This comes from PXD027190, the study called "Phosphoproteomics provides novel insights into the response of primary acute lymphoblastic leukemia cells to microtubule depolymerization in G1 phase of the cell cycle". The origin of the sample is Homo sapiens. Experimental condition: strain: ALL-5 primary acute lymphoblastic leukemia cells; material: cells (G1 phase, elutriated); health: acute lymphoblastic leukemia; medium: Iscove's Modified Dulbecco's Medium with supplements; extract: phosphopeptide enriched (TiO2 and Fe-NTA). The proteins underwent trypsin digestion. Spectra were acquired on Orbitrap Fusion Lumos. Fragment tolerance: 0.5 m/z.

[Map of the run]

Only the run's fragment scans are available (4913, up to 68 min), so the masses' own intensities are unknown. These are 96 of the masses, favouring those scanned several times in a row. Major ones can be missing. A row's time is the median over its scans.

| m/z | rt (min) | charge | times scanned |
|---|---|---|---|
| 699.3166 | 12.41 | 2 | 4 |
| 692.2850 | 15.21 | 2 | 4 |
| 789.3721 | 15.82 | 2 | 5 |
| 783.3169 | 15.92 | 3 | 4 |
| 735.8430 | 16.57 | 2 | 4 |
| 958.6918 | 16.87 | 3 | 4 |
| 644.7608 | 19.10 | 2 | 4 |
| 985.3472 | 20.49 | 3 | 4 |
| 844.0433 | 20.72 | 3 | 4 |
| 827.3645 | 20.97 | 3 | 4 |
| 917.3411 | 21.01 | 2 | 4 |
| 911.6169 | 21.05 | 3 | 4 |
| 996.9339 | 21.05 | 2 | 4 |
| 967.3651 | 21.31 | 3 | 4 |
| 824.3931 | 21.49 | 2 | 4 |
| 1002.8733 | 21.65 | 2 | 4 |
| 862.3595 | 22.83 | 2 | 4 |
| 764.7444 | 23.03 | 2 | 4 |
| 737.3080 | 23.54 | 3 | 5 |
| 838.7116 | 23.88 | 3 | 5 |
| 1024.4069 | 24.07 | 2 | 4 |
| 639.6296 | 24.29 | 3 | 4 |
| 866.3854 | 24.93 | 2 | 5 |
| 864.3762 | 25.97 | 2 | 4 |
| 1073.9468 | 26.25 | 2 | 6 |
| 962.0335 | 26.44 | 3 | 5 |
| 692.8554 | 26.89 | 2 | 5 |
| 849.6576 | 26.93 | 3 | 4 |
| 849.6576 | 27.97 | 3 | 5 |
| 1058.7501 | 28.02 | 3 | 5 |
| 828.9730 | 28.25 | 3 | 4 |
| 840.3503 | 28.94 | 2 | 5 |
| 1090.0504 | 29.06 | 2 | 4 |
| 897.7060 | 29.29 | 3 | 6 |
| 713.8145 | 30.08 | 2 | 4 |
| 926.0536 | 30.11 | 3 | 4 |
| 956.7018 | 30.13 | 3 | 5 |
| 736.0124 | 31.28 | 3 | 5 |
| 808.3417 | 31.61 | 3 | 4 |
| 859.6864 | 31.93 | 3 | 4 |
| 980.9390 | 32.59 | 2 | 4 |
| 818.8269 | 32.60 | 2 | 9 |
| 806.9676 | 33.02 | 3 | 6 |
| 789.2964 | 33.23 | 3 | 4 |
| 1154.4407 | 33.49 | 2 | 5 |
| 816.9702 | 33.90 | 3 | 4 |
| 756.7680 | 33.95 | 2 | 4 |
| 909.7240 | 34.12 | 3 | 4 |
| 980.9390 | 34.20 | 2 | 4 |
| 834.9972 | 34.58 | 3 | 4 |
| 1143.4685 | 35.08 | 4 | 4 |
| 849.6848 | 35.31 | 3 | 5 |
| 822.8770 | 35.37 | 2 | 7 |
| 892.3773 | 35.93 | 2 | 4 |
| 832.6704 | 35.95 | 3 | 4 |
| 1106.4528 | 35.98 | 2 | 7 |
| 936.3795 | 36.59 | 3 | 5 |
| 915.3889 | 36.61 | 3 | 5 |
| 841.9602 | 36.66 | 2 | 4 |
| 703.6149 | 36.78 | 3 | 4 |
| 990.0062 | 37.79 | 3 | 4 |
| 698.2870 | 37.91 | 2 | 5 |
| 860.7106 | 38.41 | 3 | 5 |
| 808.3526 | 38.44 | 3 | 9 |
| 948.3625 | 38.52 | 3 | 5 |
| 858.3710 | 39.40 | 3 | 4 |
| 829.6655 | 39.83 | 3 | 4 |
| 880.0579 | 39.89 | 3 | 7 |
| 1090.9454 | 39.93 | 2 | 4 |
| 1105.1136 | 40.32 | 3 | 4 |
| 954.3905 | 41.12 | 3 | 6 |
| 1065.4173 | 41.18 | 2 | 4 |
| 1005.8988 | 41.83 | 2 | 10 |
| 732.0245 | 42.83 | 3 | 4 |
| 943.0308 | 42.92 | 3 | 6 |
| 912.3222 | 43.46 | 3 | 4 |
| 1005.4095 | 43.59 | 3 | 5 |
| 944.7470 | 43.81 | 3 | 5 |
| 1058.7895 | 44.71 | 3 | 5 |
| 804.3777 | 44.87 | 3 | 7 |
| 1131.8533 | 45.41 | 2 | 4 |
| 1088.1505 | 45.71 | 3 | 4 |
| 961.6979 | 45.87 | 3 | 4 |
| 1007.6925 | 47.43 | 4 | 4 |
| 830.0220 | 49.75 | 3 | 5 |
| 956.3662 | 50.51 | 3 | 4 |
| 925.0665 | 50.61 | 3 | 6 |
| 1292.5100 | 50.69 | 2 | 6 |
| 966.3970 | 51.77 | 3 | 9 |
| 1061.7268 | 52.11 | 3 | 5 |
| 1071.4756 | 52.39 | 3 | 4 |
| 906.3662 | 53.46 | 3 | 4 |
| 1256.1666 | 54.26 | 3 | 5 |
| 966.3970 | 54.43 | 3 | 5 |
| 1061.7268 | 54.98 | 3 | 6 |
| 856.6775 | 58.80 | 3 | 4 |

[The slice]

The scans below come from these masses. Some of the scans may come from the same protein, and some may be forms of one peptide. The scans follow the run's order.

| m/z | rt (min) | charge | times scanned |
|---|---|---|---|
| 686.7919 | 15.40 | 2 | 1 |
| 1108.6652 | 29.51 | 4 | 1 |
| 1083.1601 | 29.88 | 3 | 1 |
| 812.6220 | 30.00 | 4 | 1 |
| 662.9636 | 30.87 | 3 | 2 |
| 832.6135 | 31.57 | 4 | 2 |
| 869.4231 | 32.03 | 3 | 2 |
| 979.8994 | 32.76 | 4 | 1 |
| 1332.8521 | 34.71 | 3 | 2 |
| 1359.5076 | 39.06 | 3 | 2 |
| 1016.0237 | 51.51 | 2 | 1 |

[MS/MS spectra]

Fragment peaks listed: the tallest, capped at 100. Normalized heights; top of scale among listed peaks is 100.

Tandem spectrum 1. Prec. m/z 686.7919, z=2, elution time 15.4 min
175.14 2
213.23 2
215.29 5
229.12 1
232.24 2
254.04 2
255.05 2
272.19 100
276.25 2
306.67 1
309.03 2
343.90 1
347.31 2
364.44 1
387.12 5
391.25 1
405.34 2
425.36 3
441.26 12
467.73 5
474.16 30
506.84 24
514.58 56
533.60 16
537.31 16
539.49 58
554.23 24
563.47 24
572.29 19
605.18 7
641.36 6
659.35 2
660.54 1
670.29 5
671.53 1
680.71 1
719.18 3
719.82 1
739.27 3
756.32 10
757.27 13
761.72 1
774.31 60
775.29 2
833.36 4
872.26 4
Peak assignments: none
Rank 1: none found

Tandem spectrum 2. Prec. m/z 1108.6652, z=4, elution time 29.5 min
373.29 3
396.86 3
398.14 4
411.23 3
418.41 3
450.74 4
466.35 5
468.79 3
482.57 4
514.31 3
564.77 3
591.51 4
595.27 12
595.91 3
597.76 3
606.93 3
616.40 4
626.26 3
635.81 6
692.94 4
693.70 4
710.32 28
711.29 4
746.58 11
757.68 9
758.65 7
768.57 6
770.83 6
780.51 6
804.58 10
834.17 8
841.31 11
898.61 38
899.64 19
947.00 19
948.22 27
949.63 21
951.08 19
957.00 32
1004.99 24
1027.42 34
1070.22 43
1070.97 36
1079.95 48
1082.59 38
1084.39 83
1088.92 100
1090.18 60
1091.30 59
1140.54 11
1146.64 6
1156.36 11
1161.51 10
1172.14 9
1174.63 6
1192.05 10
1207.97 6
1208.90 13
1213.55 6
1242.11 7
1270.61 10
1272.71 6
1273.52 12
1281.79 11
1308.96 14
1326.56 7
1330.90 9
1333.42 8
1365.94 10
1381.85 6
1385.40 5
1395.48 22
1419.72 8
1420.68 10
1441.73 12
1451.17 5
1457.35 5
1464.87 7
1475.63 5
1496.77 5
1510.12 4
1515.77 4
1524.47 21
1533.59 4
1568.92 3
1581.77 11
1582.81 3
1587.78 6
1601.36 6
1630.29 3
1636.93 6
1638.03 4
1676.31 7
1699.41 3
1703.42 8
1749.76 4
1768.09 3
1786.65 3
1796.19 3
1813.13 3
Peak assignments:
prec-H3PO4++++: 1084.39
y7+: 898.61
y8+: 1027.42
y5+: 710.32
b23++: 1395.48
b25++: 1524.47
y7+ M+1: 899.64
b20++: 1208.90
y4+ or b3+: 595.27
b26++: 1581.77
y6+: 841.31
b22-H3PO4++: 1281.79
y9+: 1156.36
b9+: 1161.51
y11+: 1270.61
b22++: 1330.90
y10+: 1213.55
y11++: 635.81
y3+: 466.35
b13-H3PO4+: 1533.59
y5+ M+1: 711.29
b31++: 1796.19
y8++: 514.31
Rank 1: (+229.16)-TS(+79.97)PGTSSAYTSDS(+79.97)PGSYHNEEDEEEDGGEEGMDEQYR (25%); or (+229.16)-TSPGTSS(+79.97)AYTSDS(+79.97)PGSYHNEEDEEEDGGEEGMDEQYR (20%); or (+229.16)-TSPGTS(+79.97)SAYTSDS(+79.97)PGSYHNEEDEEEDGGEEGMDEQYR (15%); or (+229.16)-TSPGT(+79.97)SSAYTSDS(+79.97)PGSYHNEEDEEEDGGEEGMDEQYR (5%)
Localization is not certain.
From: Nucleus accumbens-associated protein 1 (NACC1, Q96RE7), if the peptide is right

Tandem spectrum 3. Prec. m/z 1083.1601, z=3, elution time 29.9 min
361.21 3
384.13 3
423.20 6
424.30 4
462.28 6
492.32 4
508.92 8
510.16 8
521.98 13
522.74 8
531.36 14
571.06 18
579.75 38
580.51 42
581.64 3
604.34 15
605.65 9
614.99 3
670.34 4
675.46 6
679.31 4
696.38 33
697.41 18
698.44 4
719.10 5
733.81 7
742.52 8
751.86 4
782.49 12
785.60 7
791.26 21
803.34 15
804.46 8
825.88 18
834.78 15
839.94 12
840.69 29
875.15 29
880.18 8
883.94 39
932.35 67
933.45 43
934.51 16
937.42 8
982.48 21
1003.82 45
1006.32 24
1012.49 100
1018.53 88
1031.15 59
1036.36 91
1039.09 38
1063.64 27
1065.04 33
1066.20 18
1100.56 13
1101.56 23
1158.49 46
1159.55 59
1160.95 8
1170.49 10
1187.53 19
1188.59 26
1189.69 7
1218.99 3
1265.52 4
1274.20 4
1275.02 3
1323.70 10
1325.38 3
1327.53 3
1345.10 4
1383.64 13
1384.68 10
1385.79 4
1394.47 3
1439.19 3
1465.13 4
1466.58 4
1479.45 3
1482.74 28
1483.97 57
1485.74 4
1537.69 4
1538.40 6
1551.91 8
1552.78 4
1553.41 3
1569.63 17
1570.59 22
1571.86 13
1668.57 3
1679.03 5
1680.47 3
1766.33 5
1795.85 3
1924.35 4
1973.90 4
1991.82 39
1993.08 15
Peak assignments:
b8-NH3+: 1012.49
b18-H2O++: 1036.36
b7+: 932.35
y17++: 1031.15
a10+: 1159.55
y9+: 1158.49
b7+ M+1: 933.45
y9++: 579.75
y5+: 696.38
b13+: 1482.74
y12++ or y13-H3PO4++: 791.26
y16++: 982.48
b10+: 1187.53
y5+ M+1: 697.41
b14+: 1569.63
b4+: 604.34
b6+: 803.34
y14-H3PO4++: 834.78
y8++: 531.36
b12+: 1383.64
b9+: 1100.56
y13++: 839.94
b10-NH3+: 1170.49
b12+ M+1: 1384.68
b6+ M+1: 804.46
b5+: 675.46
y3+: 462.28
b24-H3PO4++: 1345.10
y5-NH3+: 679.31
y2+: 361.21
Rank 1: (+229.16)-TSADAQEPASPVVSPQQS(+79.97)PPTS(+79.97)PHTWR (90%); or (+229.16)-TSADAQEPASPVVSPQQS(+79.97)PPT(+79.97)SPHTWR (5%)
Localization is not certain.
From: RalBP1-associated Eps domain-containing protein 1 (REPS1, Q96D71)

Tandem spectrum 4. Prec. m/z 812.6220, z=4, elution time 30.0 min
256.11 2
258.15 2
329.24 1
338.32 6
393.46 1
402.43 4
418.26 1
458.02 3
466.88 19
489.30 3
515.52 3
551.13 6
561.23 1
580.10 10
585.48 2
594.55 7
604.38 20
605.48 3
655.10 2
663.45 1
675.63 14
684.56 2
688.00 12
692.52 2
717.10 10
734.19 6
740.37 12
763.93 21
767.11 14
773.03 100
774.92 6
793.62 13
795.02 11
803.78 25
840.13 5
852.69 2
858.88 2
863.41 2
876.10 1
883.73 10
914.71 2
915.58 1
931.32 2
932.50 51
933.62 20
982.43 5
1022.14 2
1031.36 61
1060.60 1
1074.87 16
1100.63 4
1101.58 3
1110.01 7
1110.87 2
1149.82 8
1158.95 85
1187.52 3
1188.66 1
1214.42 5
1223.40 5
Same neutral mass as scan 3, in a different charge state and at about the same time. The peaks in common include that scan's b4+, b5+, b6+, b7+, b9+, y9++, y13++ and y17++.
Peak assignments:
y20+++: 773.03
y20++ or y9+: 1158.95
y17++: 1031.36
b7+: 932.50
b6+: 803.78
b7+ M+1: 933.62
b4+: 604.38
b7++: 466.88
y18++: 1074.87
b5+: 675.63
y20-H2O+++: 767.11
y17+++: 688.00
y18+++: 717.10
y9++: 580.10
y14++: 883.73
y20-H2O++: 1149.82
y13++: 840.13
y21++: 1223.40
y21-H2O++: 1214.42
b9+: 1100.63
b4+ M+1: 605.48
b9+ M+1: 1101.58
y17-H2O++: 1022.14
Rank 1: (+229.16)-TSADAQEPASPVVSPQQS(+79.97)PPTS(+79.97)PHTWR (65%); or (+229.16)-TSADAQEPASPVVS(+79.97)PQQSPPTS(+79.97)PHTWR (20%); or (+229.16)-TSADAQEPASPVVSPQQS(+79.97)PPTSPHT(+79.97)WR (5%)
Localization is not certain.
From: RalBP1-associated Eps domain-containing protein 1 (REPS1, Q96D71)

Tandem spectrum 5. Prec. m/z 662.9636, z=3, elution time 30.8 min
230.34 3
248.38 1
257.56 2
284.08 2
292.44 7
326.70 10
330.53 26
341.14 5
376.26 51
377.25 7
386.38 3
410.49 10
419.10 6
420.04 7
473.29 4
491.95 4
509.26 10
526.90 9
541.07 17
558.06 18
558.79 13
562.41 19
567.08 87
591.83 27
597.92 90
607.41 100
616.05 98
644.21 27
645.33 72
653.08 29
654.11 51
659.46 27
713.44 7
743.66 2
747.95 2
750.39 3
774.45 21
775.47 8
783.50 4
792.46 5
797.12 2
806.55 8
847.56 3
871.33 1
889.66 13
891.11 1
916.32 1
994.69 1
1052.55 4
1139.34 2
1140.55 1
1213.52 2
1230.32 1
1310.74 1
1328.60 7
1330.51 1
Peak assignments:
b7++: 607.41
b8-H3PO4++: 616.05
y1+: 376.26
y8++: 654.11
y3+: 659.46
y3++: 330.53
y4+: 774.45
y2+: 562.41
b6-H2O++ or b6-NH3++: 541.07
y5+: 889.66
y6++: 526.90
b10++: 806.55
y4+ M+1: 775.47
y1+ M+1: 377.25
b3-H3PO4++: 292.44
b9++: 713.44
b8+: 1328.60
b5-H3PO4++: 419.10
y10-H2O++: 792.46
b3++: 341.14
y6+: 1052.55
b1+: 386.38
b4-H3PO4+: 750.39
b7+: 1213.52
Rank 1: (+229.16)-RQS(+79.97)S(+79.97)SYDDPWK(+229.16) (55%); or (+229.16)-RQS(+79.97)SS(+79.97)YDDPWK(+229.16) (40%)
Localization is not certain.
From: RalBP1-associated Eps domain-containing protein 1 (REPS1, Q96D71)

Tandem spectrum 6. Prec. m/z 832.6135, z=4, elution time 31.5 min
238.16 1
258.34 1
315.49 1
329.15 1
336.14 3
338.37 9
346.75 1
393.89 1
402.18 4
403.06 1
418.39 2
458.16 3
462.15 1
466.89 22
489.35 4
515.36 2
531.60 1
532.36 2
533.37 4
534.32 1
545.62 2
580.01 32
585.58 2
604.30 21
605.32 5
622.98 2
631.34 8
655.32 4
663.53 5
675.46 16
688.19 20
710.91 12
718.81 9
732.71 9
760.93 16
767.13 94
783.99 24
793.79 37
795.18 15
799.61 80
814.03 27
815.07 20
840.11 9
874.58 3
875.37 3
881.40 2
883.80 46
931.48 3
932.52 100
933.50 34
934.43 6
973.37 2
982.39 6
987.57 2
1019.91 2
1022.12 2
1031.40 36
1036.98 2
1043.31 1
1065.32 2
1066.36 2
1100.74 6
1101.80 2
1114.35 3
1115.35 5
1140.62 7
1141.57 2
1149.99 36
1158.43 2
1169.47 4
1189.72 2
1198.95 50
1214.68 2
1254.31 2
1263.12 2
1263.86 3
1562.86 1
Against scan 3, the neutral mass is about 79.97 Da heavier. The peaks in common include scan 3's b4+, b5+, b7+, b9+, y9+, y9++ and y17++. Moved by the same mass: scan 3's b13+ to 1562.86.
Peak assignments:
b7+: 932.52
y19+++: 767.13
y20+++ or y13++: 799.61
y20++: 1198.95
y14++: 883.80
y19++: 1149.99
y17++: 1031.40
b7+ M+1: 933.50
y9++: 580.01
b7++: 466.89
b4+: 604.30
b5+: 675.46
y18-H3PO4+++: 710.91
b12++ or b13-H3PO4++: 732.71
b5++: 338.37
y9-H2O+: 1140.62
b9+: 1100.74
b4+ M+1: 605.32
b10-H3PO4+: 1169.47
b3+: 489.35
y14-H2O++: 874.58
b9+ M+1: 1101.80
y9+: 1158.43
y17-H2O++: 1022.12
y20-H2O++: 1189.72
b13+: 1562.86
Rank 1: (+229.16)-TSADAQEPAS(+79.97)PVVS(+79.97)PQQSPPTS(+79.97)PHTWR (55%); or (+229.16)-TSADAQEPAS(+79.97)PVVSPQQS(+79.97)PPTS(+79.97)PHTWR (25%); or (+229.16)-TSADAQEPAS(+79.97)PVVS(+79.97)PQQSPPT(+79.97)SPHTWR (5%)
Localization is not certain.
From: RalBP1-associated Eps domain-containing protein 1 (REPS1, Q96D71)

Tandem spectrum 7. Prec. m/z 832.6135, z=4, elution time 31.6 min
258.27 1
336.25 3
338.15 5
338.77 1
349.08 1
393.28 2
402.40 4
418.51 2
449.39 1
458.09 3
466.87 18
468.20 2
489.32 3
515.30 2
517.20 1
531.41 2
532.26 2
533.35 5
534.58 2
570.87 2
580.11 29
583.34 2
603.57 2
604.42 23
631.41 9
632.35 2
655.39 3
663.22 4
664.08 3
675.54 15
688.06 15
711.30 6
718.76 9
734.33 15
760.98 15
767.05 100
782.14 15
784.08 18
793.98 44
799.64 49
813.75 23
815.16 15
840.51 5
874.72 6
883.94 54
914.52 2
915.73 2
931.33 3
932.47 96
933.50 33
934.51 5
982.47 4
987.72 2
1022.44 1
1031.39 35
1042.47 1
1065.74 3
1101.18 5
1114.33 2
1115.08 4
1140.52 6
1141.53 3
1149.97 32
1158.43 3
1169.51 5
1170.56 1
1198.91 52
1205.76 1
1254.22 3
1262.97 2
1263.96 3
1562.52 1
Peak assignments:
y19+++ or y20-H3PO4+++: 767.05
b7+: 932.47
y20++: 1198.91
y20+++: 799.64
y17++: 1031.39
b7+ M+1: 933.50
y19++: 1149.97
y9++: 580.11
b4+: 604.42
b7++: 466.87
b13++: 782.14
b5+: 675.54
y9-H2O+: 1140.52
y19-H3PO4++: 1101.18
b10-H3PO4+: 1169.51
b3+: 489.32
y9+: 1158.43
y21-H2O++: 1254.22
y18-H3PO4++: 1065.74
b2+: 418.51
b10-H3PO4+ M+1: 1170.56
Rank 1: (+229.16)-TSADAQEPAS(+79.97)PVVS(+79.97)PQQSPPTS(+79.97)PHTWR (50%); or (+229.16)-TSADAQEPAS(+79.97)PVVSPQQS(+79.97)PPTS(+79.97)PHTWR (20%); or (+229.16)-TSADAQEPAS(+79.97)PVVS(+79.97)PQQSPPTSPHT(+79.97)WR (10%); or (+229.16)-TSADAQEPASPVVS(+79.97)PQQS(+79.97)PPTS(+79.97)PHTWR (5%)
Localization is not certain.
From: RalBP1-associated Eps domain-containing protein 1 (REPS1, Q96D71)

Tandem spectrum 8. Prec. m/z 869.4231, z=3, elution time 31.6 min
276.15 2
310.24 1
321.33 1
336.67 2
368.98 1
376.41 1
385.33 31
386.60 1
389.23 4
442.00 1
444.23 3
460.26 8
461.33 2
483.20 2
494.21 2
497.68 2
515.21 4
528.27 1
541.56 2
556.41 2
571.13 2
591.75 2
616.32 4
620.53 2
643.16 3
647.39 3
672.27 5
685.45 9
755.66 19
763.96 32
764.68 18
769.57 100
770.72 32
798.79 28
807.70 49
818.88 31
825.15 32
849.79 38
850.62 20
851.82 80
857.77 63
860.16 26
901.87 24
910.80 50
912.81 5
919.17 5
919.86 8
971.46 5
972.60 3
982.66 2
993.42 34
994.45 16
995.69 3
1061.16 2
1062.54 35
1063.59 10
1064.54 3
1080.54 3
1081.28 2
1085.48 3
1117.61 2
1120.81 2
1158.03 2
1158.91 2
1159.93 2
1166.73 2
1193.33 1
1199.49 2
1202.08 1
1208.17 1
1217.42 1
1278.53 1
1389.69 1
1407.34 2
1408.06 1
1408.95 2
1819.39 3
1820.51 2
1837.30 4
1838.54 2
Peak assignments:
y7+ or b13-H3PO4++: 769.57
y15++: 807.70
b8-H2O+: 1062.54
b7+: 993.42
y14++: 763.96
y7++: 385.33
b13++: 818.88
y15-H2O++ or y15-NH3++: 798.79
b14-H2O++: 860.16
y14-NH3++: 755.66
b7+ M+1: 994.45
b8-H2O+ M+1: 1063.59
b5-H3PO4+: 685.45
y4+: 460.26
y17++: 912.81
b16-H3PO4++: 919.17
y6+: 672.27
y9+: 971.46
b4+: 616.32
y3+: 389.23
b3+: 515.21
b2+: 444.23
b8+: 1080.54
y10+: 1085.48
y9+ M+1: 972.60
y11+: 1199.49
y4+ M+1: 461.33
Rank 1: (+229.16)-DVATS(+79.97)PISPTENNTTPPDALTR (98%)
From: Serine/threonine-protein kinase PAK 1 (PAK1, Q13153)

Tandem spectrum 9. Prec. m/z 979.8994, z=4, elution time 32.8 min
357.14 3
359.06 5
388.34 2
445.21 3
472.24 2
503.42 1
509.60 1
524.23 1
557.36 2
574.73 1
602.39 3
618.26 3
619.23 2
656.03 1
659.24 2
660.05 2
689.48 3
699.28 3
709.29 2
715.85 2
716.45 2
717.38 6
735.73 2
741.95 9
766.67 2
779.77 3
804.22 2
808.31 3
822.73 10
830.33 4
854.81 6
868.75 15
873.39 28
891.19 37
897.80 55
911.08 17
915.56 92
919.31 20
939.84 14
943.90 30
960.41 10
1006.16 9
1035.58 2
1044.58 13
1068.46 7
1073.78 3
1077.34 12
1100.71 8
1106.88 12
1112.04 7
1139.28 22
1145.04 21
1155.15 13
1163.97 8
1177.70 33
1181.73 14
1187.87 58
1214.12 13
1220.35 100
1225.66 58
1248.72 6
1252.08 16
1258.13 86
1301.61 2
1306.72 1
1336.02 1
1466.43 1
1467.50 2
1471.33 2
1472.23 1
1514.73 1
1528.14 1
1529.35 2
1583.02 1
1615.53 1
Peak assignments:
b21-H3PO4+++: 891.19
b19+++: 822.73
b17+++: 741.95
b24-H3PO4+++: 1006.16
b26+++: 1100.71
b17++: 1112.04
b4+: 717.38
b4++: 359.06
b6++: 445.21
b4-H2O+: 699.28
b3+: 602.39
y6+: 618.26
y8+: 804.22
b11++: 715.85
b17-H3PO4+++: 709.29
b12++: 766.67
b10++: 659.24
Rank 1: (+229.16)-TRDDGDEEGLLTHS(+79.97)EEELEHS(+79.97)QDTDADDGALQ (55%); or (+229.16)-TRDDGDEEGLLTHS(+79.97)EEELEHSQDT(+79.97)DADDGALQ (15%); or (+229.16)-TRDDGDEEGLLT(+79.97)HSEEELEHS(+79.97)QDTDADDGALQ (10%)
Localization is not certain.
From: RNA-binding protein Raly (RALY, Q9UKM9), if the peptide is right

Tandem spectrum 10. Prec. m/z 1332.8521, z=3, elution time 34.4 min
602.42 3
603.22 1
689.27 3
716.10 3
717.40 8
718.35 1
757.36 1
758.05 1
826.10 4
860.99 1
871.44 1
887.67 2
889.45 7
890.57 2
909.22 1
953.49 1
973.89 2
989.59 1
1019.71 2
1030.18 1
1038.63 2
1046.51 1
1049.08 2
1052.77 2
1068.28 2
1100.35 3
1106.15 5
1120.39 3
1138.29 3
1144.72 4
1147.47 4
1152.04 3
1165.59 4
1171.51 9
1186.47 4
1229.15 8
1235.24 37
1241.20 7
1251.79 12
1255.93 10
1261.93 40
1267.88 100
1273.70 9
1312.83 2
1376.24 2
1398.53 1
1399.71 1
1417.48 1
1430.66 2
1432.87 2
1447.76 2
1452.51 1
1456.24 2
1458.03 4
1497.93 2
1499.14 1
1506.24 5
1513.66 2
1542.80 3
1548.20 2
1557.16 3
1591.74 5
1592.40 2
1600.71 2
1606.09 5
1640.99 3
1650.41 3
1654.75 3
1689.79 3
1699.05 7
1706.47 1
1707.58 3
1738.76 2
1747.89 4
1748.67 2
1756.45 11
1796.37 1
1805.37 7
Peak assignments:
y21-H3PO4++: 1235.24
b31-H3PO4+++: 1251.79
b28-H3PO4++: 1756.45
b28-H3PO4+++: 1171.51
b4+: 717.40
b6+: 889.45
b27-H3PO4++: 1699.05
b28++: 1805.37
y28-H3PO4++: 1591.74
b13-H3PO4++: 826.10
b27++: 1747.89
b8+: 1147.47
b9-H2O+: 1186.47
y20-H3PO4++: 1144.72
b17++: 1152.04
y10+: 1100.35
b3+: 602.42
b25++: 1654.75
y7+: 689.27
b11++: 716.10
b16-H3PO4++: 1038.63
b15-H3PO4++: 973.89
b6+ M+1: 890.57
b4+ M+1: 718.35
b3+ M+1: 603.22
Rank 1: (+229.16)-TRDDGDEEGLLT(+79.97)HS(+79.97)EEELEHSQDT(+79.97)DADDGALQ (60%); or (+229.16)-TRDDGDEEGLLT(+79.97)HS(+79.97)EEELEHS(+79.97)QDTDADDGALQ (35%)
Localization is not certain.
From: RNA-binding protein Raly (RALY, Q9UKM9)

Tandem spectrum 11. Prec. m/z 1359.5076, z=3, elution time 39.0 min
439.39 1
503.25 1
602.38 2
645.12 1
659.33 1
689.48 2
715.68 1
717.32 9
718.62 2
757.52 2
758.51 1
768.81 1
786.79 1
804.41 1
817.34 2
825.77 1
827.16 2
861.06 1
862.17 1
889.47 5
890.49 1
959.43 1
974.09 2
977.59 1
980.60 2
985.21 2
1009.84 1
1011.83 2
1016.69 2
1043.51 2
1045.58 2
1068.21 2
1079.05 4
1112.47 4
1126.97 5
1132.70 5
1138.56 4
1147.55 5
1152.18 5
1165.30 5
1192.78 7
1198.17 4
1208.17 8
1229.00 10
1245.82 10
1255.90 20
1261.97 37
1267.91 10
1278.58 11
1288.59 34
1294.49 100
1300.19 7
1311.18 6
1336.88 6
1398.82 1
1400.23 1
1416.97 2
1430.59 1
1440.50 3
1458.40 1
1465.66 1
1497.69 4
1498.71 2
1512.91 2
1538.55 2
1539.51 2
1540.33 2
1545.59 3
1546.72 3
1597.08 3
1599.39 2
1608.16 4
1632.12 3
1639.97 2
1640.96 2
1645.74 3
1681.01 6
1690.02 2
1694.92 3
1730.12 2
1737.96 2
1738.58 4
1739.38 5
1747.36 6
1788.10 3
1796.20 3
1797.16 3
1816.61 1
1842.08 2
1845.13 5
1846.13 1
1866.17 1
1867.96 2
Peak assignments:
b31-H3PO4+++: 1278.58
b4+: 717.32
b17++: 1152.18
b28++: 1845.13
b6+: 889.47
b8+: 1147.55
b23-H3PO4++: 1497.69
b25++: 1694.92
b23++: 1546.72
b25-H3PO4++: 1645.74
b28-H3PO4++: 1796.20
b22-H3PO4++: 1440.50
y26-H3PO4++: 1545.59
b26++: 1730.12
b3+: 602.38
b6+ M+1: 890.49
Rank 1: (+229.16)-TRDDGDEEGLLT(+79.97)HS(+79.97)EEELEHS(+79.97)QDT(+79.97)DADDGALQ (95%)
From: RNA-binding protein Raly (RALY, Q9UKM9)

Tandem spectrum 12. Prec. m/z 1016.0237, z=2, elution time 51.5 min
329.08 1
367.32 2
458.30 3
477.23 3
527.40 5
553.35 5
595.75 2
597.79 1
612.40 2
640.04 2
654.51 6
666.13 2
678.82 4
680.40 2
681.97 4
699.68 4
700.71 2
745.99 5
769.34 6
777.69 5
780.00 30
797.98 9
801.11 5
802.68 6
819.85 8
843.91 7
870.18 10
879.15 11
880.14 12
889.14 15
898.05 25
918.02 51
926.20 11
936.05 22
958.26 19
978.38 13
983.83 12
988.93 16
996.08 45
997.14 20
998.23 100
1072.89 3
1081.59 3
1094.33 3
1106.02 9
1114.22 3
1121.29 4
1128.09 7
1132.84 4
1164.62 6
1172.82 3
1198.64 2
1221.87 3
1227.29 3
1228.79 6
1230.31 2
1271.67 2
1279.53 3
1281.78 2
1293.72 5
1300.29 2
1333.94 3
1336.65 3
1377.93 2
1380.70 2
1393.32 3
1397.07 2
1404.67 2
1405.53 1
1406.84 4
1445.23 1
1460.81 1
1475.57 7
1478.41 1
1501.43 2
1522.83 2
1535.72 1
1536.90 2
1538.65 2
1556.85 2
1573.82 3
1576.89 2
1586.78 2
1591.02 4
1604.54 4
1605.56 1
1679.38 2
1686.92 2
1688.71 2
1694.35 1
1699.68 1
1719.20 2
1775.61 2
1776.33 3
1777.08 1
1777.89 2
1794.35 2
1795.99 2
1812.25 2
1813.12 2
Peak assignments:
a6+: 926.20
y6+: 654.51
y10+: 1164.62
b5-H3PO4+: 769.34
y11+: 1293.72
b3-H3PO4+: 527.40
y5+: 553.35
b12-H3PO4+: 1591.02
y12+: 1406.84
b2+: 458.30
y13+: 1573.82
b9-H3PO4+: 1279.53
b10-H3PO4+: 1380.70
y13-NH3+: 1556.85
Rank 1: (+229.16)-VES(+79.97)LESLYFTPIPAR (90%)
From: Nuclear mitotic apparatus protein 1 (NUMA1, Q14980)

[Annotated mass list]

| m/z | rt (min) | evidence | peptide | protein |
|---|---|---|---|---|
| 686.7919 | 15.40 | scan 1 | unknown | - |
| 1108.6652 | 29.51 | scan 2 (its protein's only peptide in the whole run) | (+229.16)-TS(+79.97)PGTSSAYTSDS(+79.97)PGSYHNEEDEEEDGGEEGMDEQYR (only a guess) | NACC1, if the peptide is right (rests on one peptide) |
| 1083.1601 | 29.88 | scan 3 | (+229.16)-TSADAQEPASPVVSPQQS(+79.97)PPTS(+79.97)PHTWR (site uncertain) | REPS1 |
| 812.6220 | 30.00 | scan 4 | (+229.16)-TSADAQEPASPVVSPQQS(+79.97)PPTS(+79.97)PHTWR (site uncertain) | REPS1 |
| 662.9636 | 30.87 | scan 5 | (+229.16)-RQS(+79.97)S(+79.97)SYDDPWK(+229.16) (site uncertain) | REPS1 |
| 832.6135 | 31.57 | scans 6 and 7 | (+229.16)-TSADAQEPAS(+79.97)PVVS(+79.97)PQQSPPTS(+79.97)PHTWR (site uncertain) | REPS1 |
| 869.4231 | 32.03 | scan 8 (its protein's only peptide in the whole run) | (+229.16)-DVATS(+79.97)PISPTENNTTPPDALTR | PAK1 (rests on one peptide) |
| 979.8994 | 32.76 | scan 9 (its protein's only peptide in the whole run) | (+229.16)-TRDDGDEEGLLTHS(+79.97)EEELEHS(+79.97)QDTDADDGALQ (uncertain) | RALY, if the peptide is right (rests on one peptide) |
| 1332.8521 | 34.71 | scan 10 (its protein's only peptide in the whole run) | (+229.16)-TRDDGDEEGLLT(+79.97)HS(+79.97)EEELEHSQDT(+79.97)DADDGALQ (site uncertain) | RALY (rests on one peptide) |
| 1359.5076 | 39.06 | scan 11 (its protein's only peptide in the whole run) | (+229.16)-TRDDGDEEGLLT(+79.97)HS(+79.97)EEELEHS(+79.97)QDT(+79.97)DADDGALQ | RALY (rests on one peptide) |
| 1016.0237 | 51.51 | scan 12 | (+229.16)-VES(+79.97)LESLYFTPIPAR | NUMA1 |

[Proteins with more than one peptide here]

- Scans 3, 4, 5, 6 and 7: 2 peptides of RalBP1-associated Eps domain-containing protein 1 (REPS1, Q96D71). These scans cover residues 153-179 and 270-280 of its 796 residues.